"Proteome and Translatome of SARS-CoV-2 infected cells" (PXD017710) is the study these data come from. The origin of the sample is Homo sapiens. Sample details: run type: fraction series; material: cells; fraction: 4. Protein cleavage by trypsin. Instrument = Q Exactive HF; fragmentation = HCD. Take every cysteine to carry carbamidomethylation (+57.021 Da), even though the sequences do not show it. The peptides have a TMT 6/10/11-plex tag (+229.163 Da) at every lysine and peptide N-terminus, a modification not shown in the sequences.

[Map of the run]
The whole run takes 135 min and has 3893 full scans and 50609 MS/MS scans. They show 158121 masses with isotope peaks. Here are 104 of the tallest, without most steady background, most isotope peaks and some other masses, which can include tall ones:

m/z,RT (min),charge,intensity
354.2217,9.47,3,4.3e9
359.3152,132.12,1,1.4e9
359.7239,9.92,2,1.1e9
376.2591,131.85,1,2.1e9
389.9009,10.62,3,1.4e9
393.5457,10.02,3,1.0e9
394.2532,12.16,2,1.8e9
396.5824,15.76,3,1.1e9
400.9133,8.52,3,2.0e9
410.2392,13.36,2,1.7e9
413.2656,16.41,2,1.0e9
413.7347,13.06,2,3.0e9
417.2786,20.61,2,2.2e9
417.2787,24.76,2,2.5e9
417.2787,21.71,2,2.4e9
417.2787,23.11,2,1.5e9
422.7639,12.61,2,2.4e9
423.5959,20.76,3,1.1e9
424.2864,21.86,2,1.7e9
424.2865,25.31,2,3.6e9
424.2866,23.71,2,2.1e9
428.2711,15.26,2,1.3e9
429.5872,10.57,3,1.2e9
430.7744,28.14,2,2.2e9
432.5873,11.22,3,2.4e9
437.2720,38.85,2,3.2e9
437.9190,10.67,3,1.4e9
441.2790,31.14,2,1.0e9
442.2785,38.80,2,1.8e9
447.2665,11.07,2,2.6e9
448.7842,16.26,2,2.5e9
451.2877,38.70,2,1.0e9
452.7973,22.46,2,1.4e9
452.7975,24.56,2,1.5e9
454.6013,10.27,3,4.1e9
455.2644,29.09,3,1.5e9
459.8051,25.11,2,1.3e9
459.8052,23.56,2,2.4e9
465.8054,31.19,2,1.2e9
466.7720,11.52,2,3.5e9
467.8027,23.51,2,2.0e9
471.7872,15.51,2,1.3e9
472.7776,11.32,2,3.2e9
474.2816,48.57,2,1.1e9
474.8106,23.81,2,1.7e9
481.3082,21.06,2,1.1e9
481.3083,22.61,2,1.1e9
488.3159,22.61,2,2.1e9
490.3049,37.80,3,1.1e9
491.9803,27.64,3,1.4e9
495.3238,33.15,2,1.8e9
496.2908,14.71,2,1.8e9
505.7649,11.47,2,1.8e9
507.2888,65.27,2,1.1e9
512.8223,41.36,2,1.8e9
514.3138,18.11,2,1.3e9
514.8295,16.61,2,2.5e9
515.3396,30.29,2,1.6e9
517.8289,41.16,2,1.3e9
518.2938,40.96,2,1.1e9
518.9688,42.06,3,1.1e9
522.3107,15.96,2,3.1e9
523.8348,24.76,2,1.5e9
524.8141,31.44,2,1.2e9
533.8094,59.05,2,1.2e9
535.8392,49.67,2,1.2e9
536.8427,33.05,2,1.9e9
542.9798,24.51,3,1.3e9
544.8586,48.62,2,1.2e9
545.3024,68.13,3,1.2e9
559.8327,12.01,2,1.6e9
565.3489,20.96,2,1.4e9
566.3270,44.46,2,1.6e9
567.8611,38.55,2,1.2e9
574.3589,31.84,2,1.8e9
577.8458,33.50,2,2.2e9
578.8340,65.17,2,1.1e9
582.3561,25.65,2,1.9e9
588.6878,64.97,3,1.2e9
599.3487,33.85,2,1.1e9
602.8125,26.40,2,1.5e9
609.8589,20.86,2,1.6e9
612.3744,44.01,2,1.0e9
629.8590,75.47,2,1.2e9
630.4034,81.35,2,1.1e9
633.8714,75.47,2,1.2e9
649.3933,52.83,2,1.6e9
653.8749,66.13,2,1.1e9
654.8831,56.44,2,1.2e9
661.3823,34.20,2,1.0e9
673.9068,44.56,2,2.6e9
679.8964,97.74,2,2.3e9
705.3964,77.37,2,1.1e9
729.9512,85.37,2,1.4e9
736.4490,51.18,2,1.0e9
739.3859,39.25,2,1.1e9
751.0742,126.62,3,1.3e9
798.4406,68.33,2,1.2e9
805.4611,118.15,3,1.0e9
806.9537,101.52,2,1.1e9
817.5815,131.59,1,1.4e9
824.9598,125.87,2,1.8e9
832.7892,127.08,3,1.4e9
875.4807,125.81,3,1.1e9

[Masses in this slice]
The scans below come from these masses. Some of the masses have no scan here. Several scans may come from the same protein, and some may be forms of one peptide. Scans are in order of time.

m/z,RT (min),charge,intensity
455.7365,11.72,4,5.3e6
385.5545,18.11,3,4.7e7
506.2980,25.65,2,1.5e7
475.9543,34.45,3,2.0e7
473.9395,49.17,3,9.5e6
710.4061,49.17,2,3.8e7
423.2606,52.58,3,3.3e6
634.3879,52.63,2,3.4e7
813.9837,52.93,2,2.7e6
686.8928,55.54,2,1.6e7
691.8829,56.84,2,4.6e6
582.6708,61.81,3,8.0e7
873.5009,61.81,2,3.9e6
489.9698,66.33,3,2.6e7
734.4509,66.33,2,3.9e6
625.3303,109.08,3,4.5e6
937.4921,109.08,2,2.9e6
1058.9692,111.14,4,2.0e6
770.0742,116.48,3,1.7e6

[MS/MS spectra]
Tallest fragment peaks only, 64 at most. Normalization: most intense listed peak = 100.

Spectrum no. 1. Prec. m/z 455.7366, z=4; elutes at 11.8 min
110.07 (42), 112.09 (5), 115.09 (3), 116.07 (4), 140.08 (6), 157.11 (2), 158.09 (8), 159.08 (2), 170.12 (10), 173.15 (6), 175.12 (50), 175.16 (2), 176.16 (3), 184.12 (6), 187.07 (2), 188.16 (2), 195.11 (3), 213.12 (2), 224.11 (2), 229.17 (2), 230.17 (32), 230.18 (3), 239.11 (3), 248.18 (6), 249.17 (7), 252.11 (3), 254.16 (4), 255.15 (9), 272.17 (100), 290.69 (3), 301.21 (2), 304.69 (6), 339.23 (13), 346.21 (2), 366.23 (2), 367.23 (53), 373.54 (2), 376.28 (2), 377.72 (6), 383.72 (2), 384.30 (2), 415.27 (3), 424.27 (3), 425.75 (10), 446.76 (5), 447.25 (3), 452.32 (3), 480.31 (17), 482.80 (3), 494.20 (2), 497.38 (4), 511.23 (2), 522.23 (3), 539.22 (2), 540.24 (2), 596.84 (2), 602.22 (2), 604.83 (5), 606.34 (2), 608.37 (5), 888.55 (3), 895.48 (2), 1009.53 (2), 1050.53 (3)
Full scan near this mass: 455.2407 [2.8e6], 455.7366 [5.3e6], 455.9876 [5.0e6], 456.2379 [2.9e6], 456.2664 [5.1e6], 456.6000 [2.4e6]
What each peak is:
- immonium H, 110.07
- immonium R-NH3, 112.09
- y1-H2O, 157.11
- y1-NH3, 158.09
- int. TG, 159.08
- y1, 175.12
- b1(2+), 184.12
- int. GE, 187.07
- int. NH-CO, 224.11
- cleaved tag, 230.17
- int. HT, 239.11
- int. NH, 252.11
- y2-H2O, 254.16
- y2-NH3, 255.15
- y2, 272.17
- b3(2+), 304.69
- a1, 339.23
- b4-H2O(2+), 346.21
- b1, 367.23
- b5(2+), 383.72
- a2, 452.32
- b2, 480.31
- b3, 608.37
- b6, 895.48
- b7, 1009.53
Peptide candidates:
  HLQTGENHTSVDPR	very high, 99%
From: Pre-mRNA-processing factor 6 (PRPF6, O94906)

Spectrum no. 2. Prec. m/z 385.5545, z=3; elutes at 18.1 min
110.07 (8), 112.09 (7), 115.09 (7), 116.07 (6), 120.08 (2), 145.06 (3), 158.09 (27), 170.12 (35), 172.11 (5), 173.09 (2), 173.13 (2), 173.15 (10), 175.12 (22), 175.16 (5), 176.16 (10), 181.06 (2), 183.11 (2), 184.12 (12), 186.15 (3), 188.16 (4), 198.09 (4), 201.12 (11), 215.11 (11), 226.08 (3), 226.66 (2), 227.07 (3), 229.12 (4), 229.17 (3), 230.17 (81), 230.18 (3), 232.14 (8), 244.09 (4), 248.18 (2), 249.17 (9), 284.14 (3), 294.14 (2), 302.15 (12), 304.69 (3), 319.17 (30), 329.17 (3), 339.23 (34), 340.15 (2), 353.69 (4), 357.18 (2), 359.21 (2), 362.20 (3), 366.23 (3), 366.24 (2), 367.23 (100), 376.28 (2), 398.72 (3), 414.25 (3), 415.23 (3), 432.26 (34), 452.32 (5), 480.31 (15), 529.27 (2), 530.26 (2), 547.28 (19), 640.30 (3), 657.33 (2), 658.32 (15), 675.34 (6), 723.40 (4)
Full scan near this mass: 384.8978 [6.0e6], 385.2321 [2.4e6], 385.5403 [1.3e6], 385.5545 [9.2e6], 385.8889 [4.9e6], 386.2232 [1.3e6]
What each peak is:
- immonium H, 110.07
- immonium R-NH3, 112.09
- int. SG, 145.06
- y1-NH3, 158.09
- int. LS-CO, 173.13
- y1, 175.12
- int. LS-H2O, 183.11
- b1(2+), 184.12
- int. LS, 201.12
- y2-NH3, 215.11
- int. DL, 229.12
- cleaved tag, 230.17
- y2, 232.14
- int. QD, 244.09
- y3-NH3, 302.15
- b3(2+), 304.69
- y3, 319.17
- y6-H2O(2+), 329.17
- a1, 339.23
- b4-NH3(2+), 353.69
- int. LQD, 357.18
- b4(2+), 362.20
- b1, 367.23
- y4-H2O, 414.25
- y4-NH3, 415.23
- y4, 432.26
- a2, 452.32
- b2, 480.31
- y5-H2O, 529.27
- y5-NH3, 530.26
- y5, 547.28
- y6-H2O, 657.33
- y6-NH3, 658.32
- y6, 675.34
- b4, 723.40
Peptide candidates:
  HLQDLSGR	very high, 99%
From: Alpha-2-macroglobulin receptor-associated protein (LRPAP1, P30533)

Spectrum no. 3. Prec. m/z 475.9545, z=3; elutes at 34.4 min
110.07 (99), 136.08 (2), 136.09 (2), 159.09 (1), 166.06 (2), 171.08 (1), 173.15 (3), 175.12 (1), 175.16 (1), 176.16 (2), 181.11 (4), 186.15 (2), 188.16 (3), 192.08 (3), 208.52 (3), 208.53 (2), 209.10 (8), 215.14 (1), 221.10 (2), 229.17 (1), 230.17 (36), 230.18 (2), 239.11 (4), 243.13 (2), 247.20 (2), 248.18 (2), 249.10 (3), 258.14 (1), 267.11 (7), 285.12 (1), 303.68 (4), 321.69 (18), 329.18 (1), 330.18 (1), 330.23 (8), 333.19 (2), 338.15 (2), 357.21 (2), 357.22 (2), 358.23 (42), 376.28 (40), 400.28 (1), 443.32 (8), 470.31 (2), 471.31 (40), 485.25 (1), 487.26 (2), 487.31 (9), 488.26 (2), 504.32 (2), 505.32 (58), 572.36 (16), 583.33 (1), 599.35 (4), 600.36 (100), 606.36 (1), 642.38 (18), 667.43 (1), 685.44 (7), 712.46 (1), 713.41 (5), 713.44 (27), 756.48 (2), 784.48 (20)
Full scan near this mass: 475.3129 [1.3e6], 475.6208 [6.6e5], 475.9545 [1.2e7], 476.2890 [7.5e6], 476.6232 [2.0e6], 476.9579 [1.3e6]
What each peak is:
- immonium H, 110.07
- int. AH-CO, 181.11
- int. AH, 209.10
- int. LE-CO, 215.14
- cleaved tag, 230.17
- int. HE-CO, 239.11
- int. LE, 243.13
- int. HE-H2O, 249.10
- int. HE, 267.11
- y3(2+), 321.69
- a1, 330.23
- int. AHE, 338.15
- y4(2+), 357.21
- b1, 358.23
- y1, 376.28
- a2, 443.32
- b2, 471.31
- y2-H2O, 487.31
- y2, 505.32
- a3, 572.36
- b3-NH3, 583.33
- b3, 600.36
- y3, 642.38
- a4, 685.44
- y4, 713.41
- b4, 713.44
- a5, 756.48
- b5, 784.48
Peptide candidates:
  QLEIAHEK	very high, 99%
From: Alpha-2-macroglobulin receptor-associated protein (LRPAP1, P30533)

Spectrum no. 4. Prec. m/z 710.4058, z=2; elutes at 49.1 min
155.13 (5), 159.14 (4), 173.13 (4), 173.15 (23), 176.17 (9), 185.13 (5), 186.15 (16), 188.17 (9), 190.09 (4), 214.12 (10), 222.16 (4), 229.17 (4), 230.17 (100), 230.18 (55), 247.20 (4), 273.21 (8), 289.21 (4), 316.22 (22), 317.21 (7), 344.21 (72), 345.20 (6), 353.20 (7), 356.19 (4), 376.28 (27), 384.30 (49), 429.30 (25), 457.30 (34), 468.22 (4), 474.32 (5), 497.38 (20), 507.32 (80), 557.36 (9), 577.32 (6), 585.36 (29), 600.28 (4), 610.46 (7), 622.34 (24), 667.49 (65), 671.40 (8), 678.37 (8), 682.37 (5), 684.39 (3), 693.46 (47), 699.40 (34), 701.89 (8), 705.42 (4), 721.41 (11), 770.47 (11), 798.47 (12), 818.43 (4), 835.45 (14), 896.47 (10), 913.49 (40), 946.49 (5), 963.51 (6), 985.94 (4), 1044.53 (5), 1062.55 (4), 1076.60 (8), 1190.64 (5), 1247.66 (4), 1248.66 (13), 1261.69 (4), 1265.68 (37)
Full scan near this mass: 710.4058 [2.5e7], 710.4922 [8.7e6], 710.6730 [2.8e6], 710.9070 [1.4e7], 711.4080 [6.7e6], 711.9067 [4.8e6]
What each peak is:
- int. NV, 214.12
- cleaved tag, 230.17
- a1, 316.22
- b1, 344.21
- int. LQN, 356.19
- y1, 376.28
- a2, 429.30
- b2, 457.30
- y2, 507.32
- a3, 557.36
- b3, 585.36
- y3, 622.34
- a4, 671.40
- b4-NH3, 682.37
- b4, 699.40
- precursor-NH3(2+), 701.89
- y4, 721.41
- a5, 770.47
- b5, 798.47
- y5-NH3, 818.43
- y5, 835.45
- b6-NH3, 896.47
- b6, 913.49
- y6-NH3, 946.49
- y6, 963.51
- b7, 1044.53
- y7, 1076.60
Peptide candidates:
  NLQNVDMK	very high, 99%
From: CD44 antigen (CD44, P16070)

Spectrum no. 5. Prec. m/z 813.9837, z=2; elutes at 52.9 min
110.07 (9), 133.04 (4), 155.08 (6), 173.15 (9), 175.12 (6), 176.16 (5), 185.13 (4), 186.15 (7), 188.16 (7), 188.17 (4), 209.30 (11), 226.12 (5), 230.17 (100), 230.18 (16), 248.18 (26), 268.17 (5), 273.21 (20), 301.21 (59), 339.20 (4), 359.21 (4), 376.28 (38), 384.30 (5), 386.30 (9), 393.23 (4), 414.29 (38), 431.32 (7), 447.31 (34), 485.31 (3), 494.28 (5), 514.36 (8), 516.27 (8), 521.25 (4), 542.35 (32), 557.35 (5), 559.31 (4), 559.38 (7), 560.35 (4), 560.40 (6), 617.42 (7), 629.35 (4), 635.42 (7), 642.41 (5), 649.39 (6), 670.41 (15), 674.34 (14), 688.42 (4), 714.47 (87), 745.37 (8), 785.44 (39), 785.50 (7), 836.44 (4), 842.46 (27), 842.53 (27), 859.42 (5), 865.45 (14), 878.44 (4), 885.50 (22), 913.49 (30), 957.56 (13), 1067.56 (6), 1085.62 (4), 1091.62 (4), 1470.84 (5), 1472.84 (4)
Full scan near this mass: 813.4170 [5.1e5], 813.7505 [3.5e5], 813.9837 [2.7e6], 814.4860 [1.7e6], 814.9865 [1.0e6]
What each peak is:
- int. PG, 155.08
- int. IA, 185.13
- int. GAP, 226.12
- cleaved tag, 230.17
- int. PGI, 268.17
- a1, 273.21
- b1, 301.21
- int. APGI, 339.20
- y1, 376.28
- a2, 386.30
- b2, 414.29
- y2, 447.31
- a3, 514.36
- b3, 542.35
- y3, 560.40
- y4, 617.42
- a4, 642.41
- b4, 670.41
- y5, 714.47
- b5, 785.44
- y6, 785.50
- b6, 842.46
- y7, 842.53
- a7, 885.50
- b7, 913.49
- y8, 957.56
- b9, 1067.56
- y9, 1085.62
Peptide candidates:
  ALQQN[+0.9840]GAPGIAK	very high, 99%
From: Very long chain fatty acid elongase 1 (ELOVL1, Q9BW60)

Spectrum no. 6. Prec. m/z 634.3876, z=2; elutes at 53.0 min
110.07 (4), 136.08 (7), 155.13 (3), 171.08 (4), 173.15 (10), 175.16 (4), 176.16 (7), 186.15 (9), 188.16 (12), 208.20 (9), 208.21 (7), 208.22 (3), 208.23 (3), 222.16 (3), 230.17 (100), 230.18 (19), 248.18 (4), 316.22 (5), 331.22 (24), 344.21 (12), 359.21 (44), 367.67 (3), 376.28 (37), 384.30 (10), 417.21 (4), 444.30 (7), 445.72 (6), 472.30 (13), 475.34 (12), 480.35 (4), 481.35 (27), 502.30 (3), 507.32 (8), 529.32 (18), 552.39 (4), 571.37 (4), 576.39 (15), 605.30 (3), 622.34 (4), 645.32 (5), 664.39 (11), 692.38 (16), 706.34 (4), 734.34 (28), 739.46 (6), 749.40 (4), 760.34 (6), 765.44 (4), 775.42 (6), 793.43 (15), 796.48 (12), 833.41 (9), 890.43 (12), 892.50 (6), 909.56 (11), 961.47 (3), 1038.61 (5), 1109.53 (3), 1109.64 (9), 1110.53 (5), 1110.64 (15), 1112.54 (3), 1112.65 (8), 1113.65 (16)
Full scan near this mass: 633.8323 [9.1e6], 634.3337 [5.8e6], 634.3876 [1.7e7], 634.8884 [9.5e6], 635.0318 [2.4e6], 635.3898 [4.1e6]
What each peak is:
- immonium Y, 136.08
- cleaved tag, 230.17
- a1, 331.22
- b1, 359.21
- y1, 376.28
- a2, 444.30
- b2, 472.30
- y2, 475.34
- b3, 529.32
- y3, 576.39
- a4, 664.39
- b4, 692.38
- y4, 739.46
- a5, 765.44
- b5-H2O, 775.42
- b5, 793.43
- y5, 796.48
- b6, 892.50
- y6, 909.56
Peptide candidates:
  ELGYTVK	very high, 99%
From: Alpha-2-macroglobulin receptor-associated protein (LRPAP1, P30533)

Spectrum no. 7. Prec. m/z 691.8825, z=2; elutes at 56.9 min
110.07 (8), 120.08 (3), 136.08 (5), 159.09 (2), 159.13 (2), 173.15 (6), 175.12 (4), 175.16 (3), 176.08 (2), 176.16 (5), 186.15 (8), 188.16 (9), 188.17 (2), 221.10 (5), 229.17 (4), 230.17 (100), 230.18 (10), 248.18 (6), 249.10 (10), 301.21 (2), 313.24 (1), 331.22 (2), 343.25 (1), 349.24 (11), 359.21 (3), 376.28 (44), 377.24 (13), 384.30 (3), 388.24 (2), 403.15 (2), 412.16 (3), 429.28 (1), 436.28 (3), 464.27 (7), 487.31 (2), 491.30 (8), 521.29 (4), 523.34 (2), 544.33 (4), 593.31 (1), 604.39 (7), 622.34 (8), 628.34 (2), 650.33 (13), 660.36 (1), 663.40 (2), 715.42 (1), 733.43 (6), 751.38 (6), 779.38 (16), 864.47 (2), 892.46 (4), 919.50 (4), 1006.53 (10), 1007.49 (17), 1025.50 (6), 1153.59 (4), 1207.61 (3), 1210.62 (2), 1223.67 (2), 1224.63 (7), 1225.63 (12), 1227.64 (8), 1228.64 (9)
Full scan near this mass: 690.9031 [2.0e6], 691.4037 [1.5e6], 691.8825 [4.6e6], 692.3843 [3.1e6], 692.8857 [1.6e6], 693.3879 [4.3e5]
What each peak is:
- immonium F, 120.08
- cleaved tag, 230.17
- a1, 349.24
- y1, 376.28
- b1, 377.24
- int. SGEE, 403.15
- a2, 436.28
- b2, 464.27
- y2, 491.30
- b3, 521.29
- y3, 604.39
- a4, 622.34
- b4, 650.33
- y4-H2O, 715.42
- y4, 733.43
- a5, 751.38
- b5, 779.38
- a6, 864.47
- b6, 892.46
- y6, 919.50
- y7, 1006.53
- b7, 1007.49
Peptide candidates:
  FSGEELDK	very high, 99%
From: Alpha-2-macroglobulin receptor-associated protein (LRPAP1, P30533)

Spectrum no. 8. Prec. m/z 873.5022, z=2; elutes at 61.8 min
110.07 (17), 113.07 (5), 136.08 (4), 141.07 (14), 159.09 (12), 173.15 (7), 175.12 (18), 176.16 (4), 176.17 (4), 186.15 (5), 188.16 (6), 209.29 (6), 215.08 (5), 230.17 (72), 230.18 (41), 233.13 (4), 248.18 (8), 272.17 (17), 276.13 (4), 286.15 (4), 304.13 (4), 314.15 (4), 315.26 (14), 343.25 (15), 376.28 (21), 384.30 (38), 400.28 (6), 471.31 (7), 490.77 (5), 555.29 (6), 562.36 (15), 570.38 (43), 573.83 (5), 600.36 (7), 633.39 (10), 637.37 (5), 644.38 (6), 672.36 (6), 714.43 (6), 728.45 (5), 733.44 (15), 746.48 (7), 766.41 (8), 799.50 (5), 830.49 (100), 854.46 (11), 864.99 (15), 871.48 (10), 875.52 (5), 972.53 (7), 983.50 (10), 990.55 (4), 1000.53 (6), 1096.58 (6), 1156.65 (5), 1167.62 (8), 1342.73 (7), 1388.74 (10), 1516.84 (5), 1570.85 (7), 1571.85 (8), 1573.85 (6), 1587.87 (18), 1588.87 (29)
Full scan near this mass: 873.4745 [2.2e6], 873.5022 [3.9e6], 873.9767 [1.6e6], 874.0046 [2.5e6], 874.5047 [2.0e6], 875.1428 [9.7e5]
What each peak is:
- immonium W, 159.09
- cleaved tag, 230.17
- a1, 315.26
- b1, 343.25
- y1, 376.28
- b2, 471.31
- y2, 562.36
- y7(2+), 573.83
- b3, 600.36
- y3, 633.39
- y4, 746.48
- b5-NH3, 854.46
- precursor-NH3(2+), 864.99
- b5, 871.48
- y5, 875.52
- y6-H2O, 972.53
- b6-NH3, 983.50
- y6, 990.55
- b6, 1000.53
- b7-NH3, 1096.58
- b8-NH3, 1167.62
Peptide candidates:
  IQERDELAWK	very high, 99%
From: Alpha-2-macroglobulin receptor-associated protein (LRPAP1, P30533)

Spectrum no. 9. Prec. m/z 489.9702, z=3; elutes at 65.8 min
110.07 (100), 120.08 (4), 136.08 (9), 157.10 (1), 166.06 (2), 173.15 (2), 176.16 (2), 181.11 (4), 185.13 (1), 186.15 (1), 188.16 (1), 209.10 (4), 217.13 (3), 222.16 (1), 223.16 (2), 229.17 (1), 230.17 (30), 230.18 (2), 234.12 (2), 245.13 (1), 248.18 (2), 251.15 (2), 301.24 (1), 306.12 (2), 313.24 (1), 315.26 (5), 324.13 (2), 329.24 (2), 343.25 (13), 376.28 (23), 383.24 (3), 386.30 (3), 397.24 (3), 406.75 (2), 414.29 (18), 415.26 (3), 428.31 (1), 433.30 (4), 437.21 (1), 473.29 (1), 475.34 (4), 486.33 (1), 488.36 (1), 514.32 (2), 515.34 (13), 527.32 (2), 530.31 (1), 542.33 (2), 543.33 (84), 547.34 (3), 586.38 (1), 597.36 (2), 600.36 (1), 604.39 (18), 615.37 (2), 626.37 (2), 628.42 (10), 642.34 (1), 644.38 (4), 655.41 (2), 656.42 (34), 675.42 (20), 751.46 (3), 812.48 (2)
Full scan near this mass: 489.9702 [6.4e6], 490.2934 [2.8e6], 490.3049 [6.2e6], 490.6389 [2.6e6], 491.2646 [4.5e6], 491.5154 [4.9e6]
What each peak is:
- immonium H, 110.07
- int. HA-CO, 181.11
- int. HA, 209.10
- int. LH-CO, 223.16
- cleaved tag, 230.17
- int. LH, 251.15
- a1, 315.26
- int. HAD, 324.13
- b1, 343.25
- y1, 376.28
- a2, 386.30
- b5(2+), 397.24
- y5(2+), 406.75
- b2, 414.29
- int. LHAD, 437.21
- a3, 515.34
- b3, 543.33
- y3-H2O, 586.38
- y3, 604.39
- a4, 628.42
- b4, 656.42
- y4, 675.42
- y5, 812.48
Peptide candidates:
  LAELHADLK	very high, 99%
From: Alpha-2-macroglobulin receptor-associated protein (LRPAP1, P30533)

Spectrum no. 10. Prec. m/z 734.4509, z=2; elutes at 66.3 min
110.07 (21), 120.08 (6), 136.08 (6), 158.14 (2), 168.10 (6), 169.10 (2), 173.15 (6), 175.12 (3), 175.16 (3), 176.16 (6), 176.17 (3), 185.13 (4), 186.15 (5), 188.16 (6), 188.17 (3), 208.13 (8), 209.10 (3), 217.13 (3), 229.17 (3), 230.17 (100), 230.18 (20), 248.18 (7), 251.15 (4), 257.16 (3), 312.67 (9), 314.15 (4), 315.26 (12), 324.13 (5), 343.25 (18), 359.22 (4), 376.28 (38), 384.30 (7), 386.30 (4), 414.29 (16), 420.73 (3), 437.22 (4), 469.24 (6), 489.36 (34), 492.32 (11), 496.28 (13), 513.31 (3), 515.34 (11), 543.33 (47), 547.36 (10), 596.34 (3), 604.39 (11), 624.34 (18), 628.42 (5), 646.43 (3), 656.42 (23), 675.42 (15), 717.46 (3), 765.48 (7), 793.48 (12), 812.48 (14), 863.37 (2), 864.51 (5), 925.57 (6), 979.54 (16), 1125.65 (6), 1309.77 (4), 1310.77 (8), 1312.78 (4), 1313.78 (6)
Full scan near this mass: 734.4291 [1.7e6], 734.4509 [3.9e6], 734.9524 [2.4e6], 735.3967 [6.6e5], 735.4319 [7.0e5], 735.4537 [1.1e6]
Same neutral mass as scan 9, in a different charge state. Shared peaks include scan 9's b1, b2, b3, b4, y1, y3, y4 and y5.
What each peak is:
- immonium H, 110.07
- int. HA, 209.10
- cleaved tag, 230.17
- int. LH, 251.15
- a1, 315.26
- int. HAD, 324.13
- b1, 343.25
- y1, 376.28
- a2, 386.30
- b2, 414.29
- int. LHAD, 437.22
- y2, 489.36
- a3, 515.34
- b3, 543.33
- y3, 604.39
- a4, 628.42
- b4, 656.42
- y4, 675.42
- a5, 765.48
- b5, 793.48
- y5, 812.48
- b6, 864.51
- y6, 925.57
- b7, 979.54
- y8, 1125.65
Peptide candidates:
  LAELHADLK	very high, 99%
From: Alpha-2-macroglobulin receptor-associated protein (LRPAP1, P30533)

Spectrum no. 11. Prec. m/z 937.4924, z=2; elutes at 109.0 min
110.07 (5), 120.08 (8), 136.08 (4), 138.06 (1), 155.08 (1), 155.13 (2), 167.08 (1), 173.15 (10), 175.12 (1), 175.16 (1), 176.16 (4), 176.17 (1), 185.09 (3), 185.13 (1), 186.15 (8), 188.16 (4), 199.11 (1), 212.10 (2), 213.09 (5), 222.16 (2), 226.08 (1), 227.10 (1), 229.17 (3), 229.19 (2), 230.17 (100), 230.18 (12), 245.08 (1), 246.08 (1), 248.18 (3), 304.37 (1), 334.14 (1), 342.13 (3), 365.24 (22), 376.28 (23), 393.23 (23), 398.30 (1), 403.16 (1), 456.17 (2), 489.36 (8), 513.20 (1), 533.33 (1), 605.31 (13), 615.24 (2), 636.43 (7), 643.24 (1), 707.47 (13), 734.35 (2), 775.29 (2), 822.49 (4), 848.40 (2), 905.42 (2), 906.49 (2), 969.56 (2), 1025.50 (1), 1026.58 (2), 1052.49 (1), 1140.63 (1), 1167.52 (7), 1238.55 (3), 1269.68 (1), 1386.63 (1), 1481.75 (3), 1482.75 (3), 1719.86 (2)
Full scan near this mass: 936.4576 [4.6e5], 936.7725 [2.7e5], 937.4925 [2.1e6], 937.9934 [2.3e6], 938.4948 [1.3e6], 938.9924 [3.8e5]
What each peak is:
- immonium F, 120.08
- immonium Y, 136.08
- int. PD-CO, 185.09
- int. PD, 213.09
- cleaved tag, 230.17
- int. DE, 245.08
- int. FDA, 334.14
- int. PDE, 342.13
- a1, 365.24
- y1, 376.28
- b1, 393.23
- int. PDEN, 456.17
- y2, 489.36
- int. PDENG, 513.20
- b3, 605.31
- y3, 636.43
- y4, 707.47
- b4, 734.35
- y5, 822.49
- b5, 848.40
- b6, 905.42
- y6, 969.56
- y7, 1026.58
- b7, 1052.49
- y8, 1140.63
- b8, 1167.52
- b9, 1238.55
- y9, 1269.68
- y11, 1481.75
- y11 13C, 1482.75
Peptide candidates:
  YPDENGFDAFLK	very high, 99%
From: Nardilysin (NRDC, O43847)

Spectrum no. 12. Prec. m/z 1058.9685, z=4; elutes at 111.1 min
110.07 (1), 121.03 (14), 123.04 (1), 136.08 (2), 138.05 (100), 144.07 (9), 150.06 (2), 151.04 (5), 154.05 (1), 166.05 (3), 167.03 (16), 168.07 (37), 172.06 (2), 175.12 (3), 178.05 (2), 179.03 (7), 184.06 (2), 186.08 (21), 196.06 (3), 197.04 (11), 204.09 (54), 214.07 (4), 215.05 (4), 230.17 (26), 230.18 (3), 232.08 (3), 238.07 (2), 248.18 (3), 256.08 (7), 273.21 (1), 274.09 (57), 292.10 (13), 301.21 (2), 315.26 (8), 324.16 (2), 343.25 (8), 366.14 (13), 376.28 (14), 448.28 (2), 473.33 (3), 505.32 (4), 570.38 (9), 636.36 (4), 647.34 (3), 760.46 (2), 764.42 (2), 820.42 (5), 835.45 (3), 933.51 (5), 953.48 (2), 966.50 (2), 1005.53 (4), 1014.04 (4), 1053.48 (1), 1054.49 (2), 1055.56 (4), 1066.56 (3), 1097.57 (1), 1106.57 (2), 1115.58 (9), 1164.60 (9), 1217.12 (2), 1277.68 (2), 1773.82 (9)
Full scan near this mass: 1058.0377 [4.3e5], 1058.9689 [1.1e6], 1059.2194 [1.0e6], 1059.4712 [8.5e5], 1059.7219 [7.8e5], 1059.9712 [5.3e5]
What each peak is:
- HexNAc fragment, 138.05
- HexNAc fragment, 144.07
- HexNAc-2H2O, 168.07
- HexNAc-H2O, 186.08
- HexNAc, 204.09
- cleaved tag, 230.17
- a1, 273.21
- NeuAc-H2O, 274.09
- NeuAc, 292.10
- b1, 301.21
- HexHexNAc, 366.14
- y1, 376.28
- b2, 448.28
- y2, 505.32
- y3, 636.36
- y4, 764.42
- y5, 835.45
- y6, 966.50
- Y0(2+), 1014.04
- Y1(2+), 1115.58
- y8, 1164.60
- Y2(2+), 1217.12
- y9, 1277.68
Peptide candidates:
  AFN[+2204.7724]STLPTMAQMEK with an M+1 precursor	high, 90%
From: CD44 antigen (CD44, P16070)

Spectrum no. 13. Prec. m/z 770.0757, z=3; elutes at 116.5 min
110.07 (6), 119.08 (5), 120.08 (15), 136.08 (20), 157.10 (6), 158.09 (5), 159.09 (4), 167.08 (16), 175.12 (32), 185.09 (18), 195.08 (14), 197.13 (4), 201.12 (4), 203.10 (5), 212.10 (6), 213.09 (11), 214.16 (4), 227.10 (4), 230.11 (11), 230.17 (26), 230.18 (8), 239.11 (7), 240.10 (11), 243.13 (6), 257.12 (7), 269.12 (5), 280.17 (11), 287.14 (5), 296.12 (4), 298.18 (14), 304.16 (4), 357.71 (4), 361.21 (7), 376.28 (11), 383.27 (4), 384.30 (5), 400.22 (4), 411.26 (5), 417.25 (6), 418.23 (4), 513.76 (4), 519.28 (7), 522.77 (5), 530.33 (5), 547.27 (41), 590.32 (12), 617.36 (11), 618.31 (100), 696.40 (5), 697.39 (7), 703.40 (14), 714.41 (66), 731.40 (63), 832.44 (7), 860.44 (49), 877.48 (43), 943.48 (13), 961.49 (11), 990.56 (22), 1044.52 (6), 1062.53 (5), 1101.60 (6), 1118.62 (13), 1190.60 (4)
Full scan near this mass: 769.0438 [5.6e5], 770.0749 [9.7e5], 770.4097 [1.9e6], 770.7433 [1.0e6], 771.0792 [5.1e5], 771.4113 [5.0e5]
What each peak is:
- immonium Y, 136.08
- int. PS-CO, 157.10
- y1-NH3, 158.09
- int. PS-H2O, 167.08
- y1, 175.12
- int. PS, 185.09
- int. SL, 201.12
- int. TT, 203.10
- int. TQ-H2O, 212.10
- int. TQ, 230.11
- cleaved tag, 230.17
- int. IE, 243.13
- int. QQ, 257.12
- int. PSL-H2O, 280.17
- y2-NH3, 287.14
- int. PSL, 298.18
- y2, 304.16
- y6(2+), 357.71
- b1, 361.21
- b2-H2O, 400.22
- int. PSLL, 411.26
- y3, 417.25
- b2, 418.23
- a3, 519.28
- y4, 530.33
- b3, 547.27
- a4, 590.32
- y5, 617.36
- b4, 618.31
- y6-H2O, 696.40
- y6-NH3, 697.39
- a5, 703.40
- y6, 714.41
- b5, 731.40
- a6, 832.44
- b6, 860.44
- y7, 877.48
- b7-H2O, 943.48
- b7, 961.49
- y8, 990.56
- b8-H2O, 1044.52
- b8, 1062.53
- y9-NH3, 1101.60
- y9, 1118.62
- b9, 1190.60
Peptide candidates:
  MGEAIETTQQLYPSLLER	very high, 99%
From: Ran-binding protein 9 (RANBP9, Q96S59)

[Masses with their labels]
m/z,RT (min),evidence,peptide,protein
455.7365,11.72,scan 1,HLQTGENHTSVDPR,PRPF6
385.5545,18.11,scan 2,HLQDLSGR,LRPAP1
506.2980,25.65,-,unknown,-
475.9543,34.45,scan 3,QLEIAHEK,LRPAP1
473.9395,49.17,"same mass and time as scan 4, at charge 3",NLQNVDMK,CD44
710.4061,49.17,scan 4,NLQNVDMK,CD44
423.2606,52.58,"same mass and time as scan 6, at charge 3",ELGYTVK,LRPAP1
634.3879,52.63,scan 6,ELGYTVK,LRPAP1
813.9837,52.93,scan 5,ALQQN[+0.9840]GAPGIAK,ELOVL1
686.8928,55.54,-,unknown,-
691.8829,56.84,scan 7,FSGEELDK,LRPAP1
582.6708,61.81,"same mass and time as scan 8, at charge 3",IQERDELAWK,LRPAP1
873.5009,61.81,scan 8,IQERDELAWK,LRPAP1
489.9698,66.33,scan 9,LAELHADLK,LRPAP1
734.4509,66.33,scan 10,LAELHADLK,LRPAP1
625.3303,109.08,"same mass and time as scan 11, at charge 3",YPDENGFDAFLK,NRDC
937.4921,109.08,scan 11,YPDENGFDAFLK,NRDC
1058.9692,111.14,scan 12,AFN[+2204.7724]STLPTMAQMEK with an M+1 precursor,CD44
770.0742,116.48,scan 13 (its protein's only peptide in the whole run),MGEAIETTQQLYPSLLER,RANBP9 (rests on one peptide)

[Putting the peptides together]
- Scans 2, 3, 6, 7, 8, 9 and 10: 6 peptides of Alpha-2-macroglobulin receptor-associated protein (LRPAP1, P30533). These scans cover residues 76-94, 164-171, 297-304, 333-339 and 341-348 of its 357 residues.
- Scans 4 and 12: 2 peptides of CD44 antigen (CD44, P16070). These scans cover residues 55-68 and 732-739 of its 742 residues.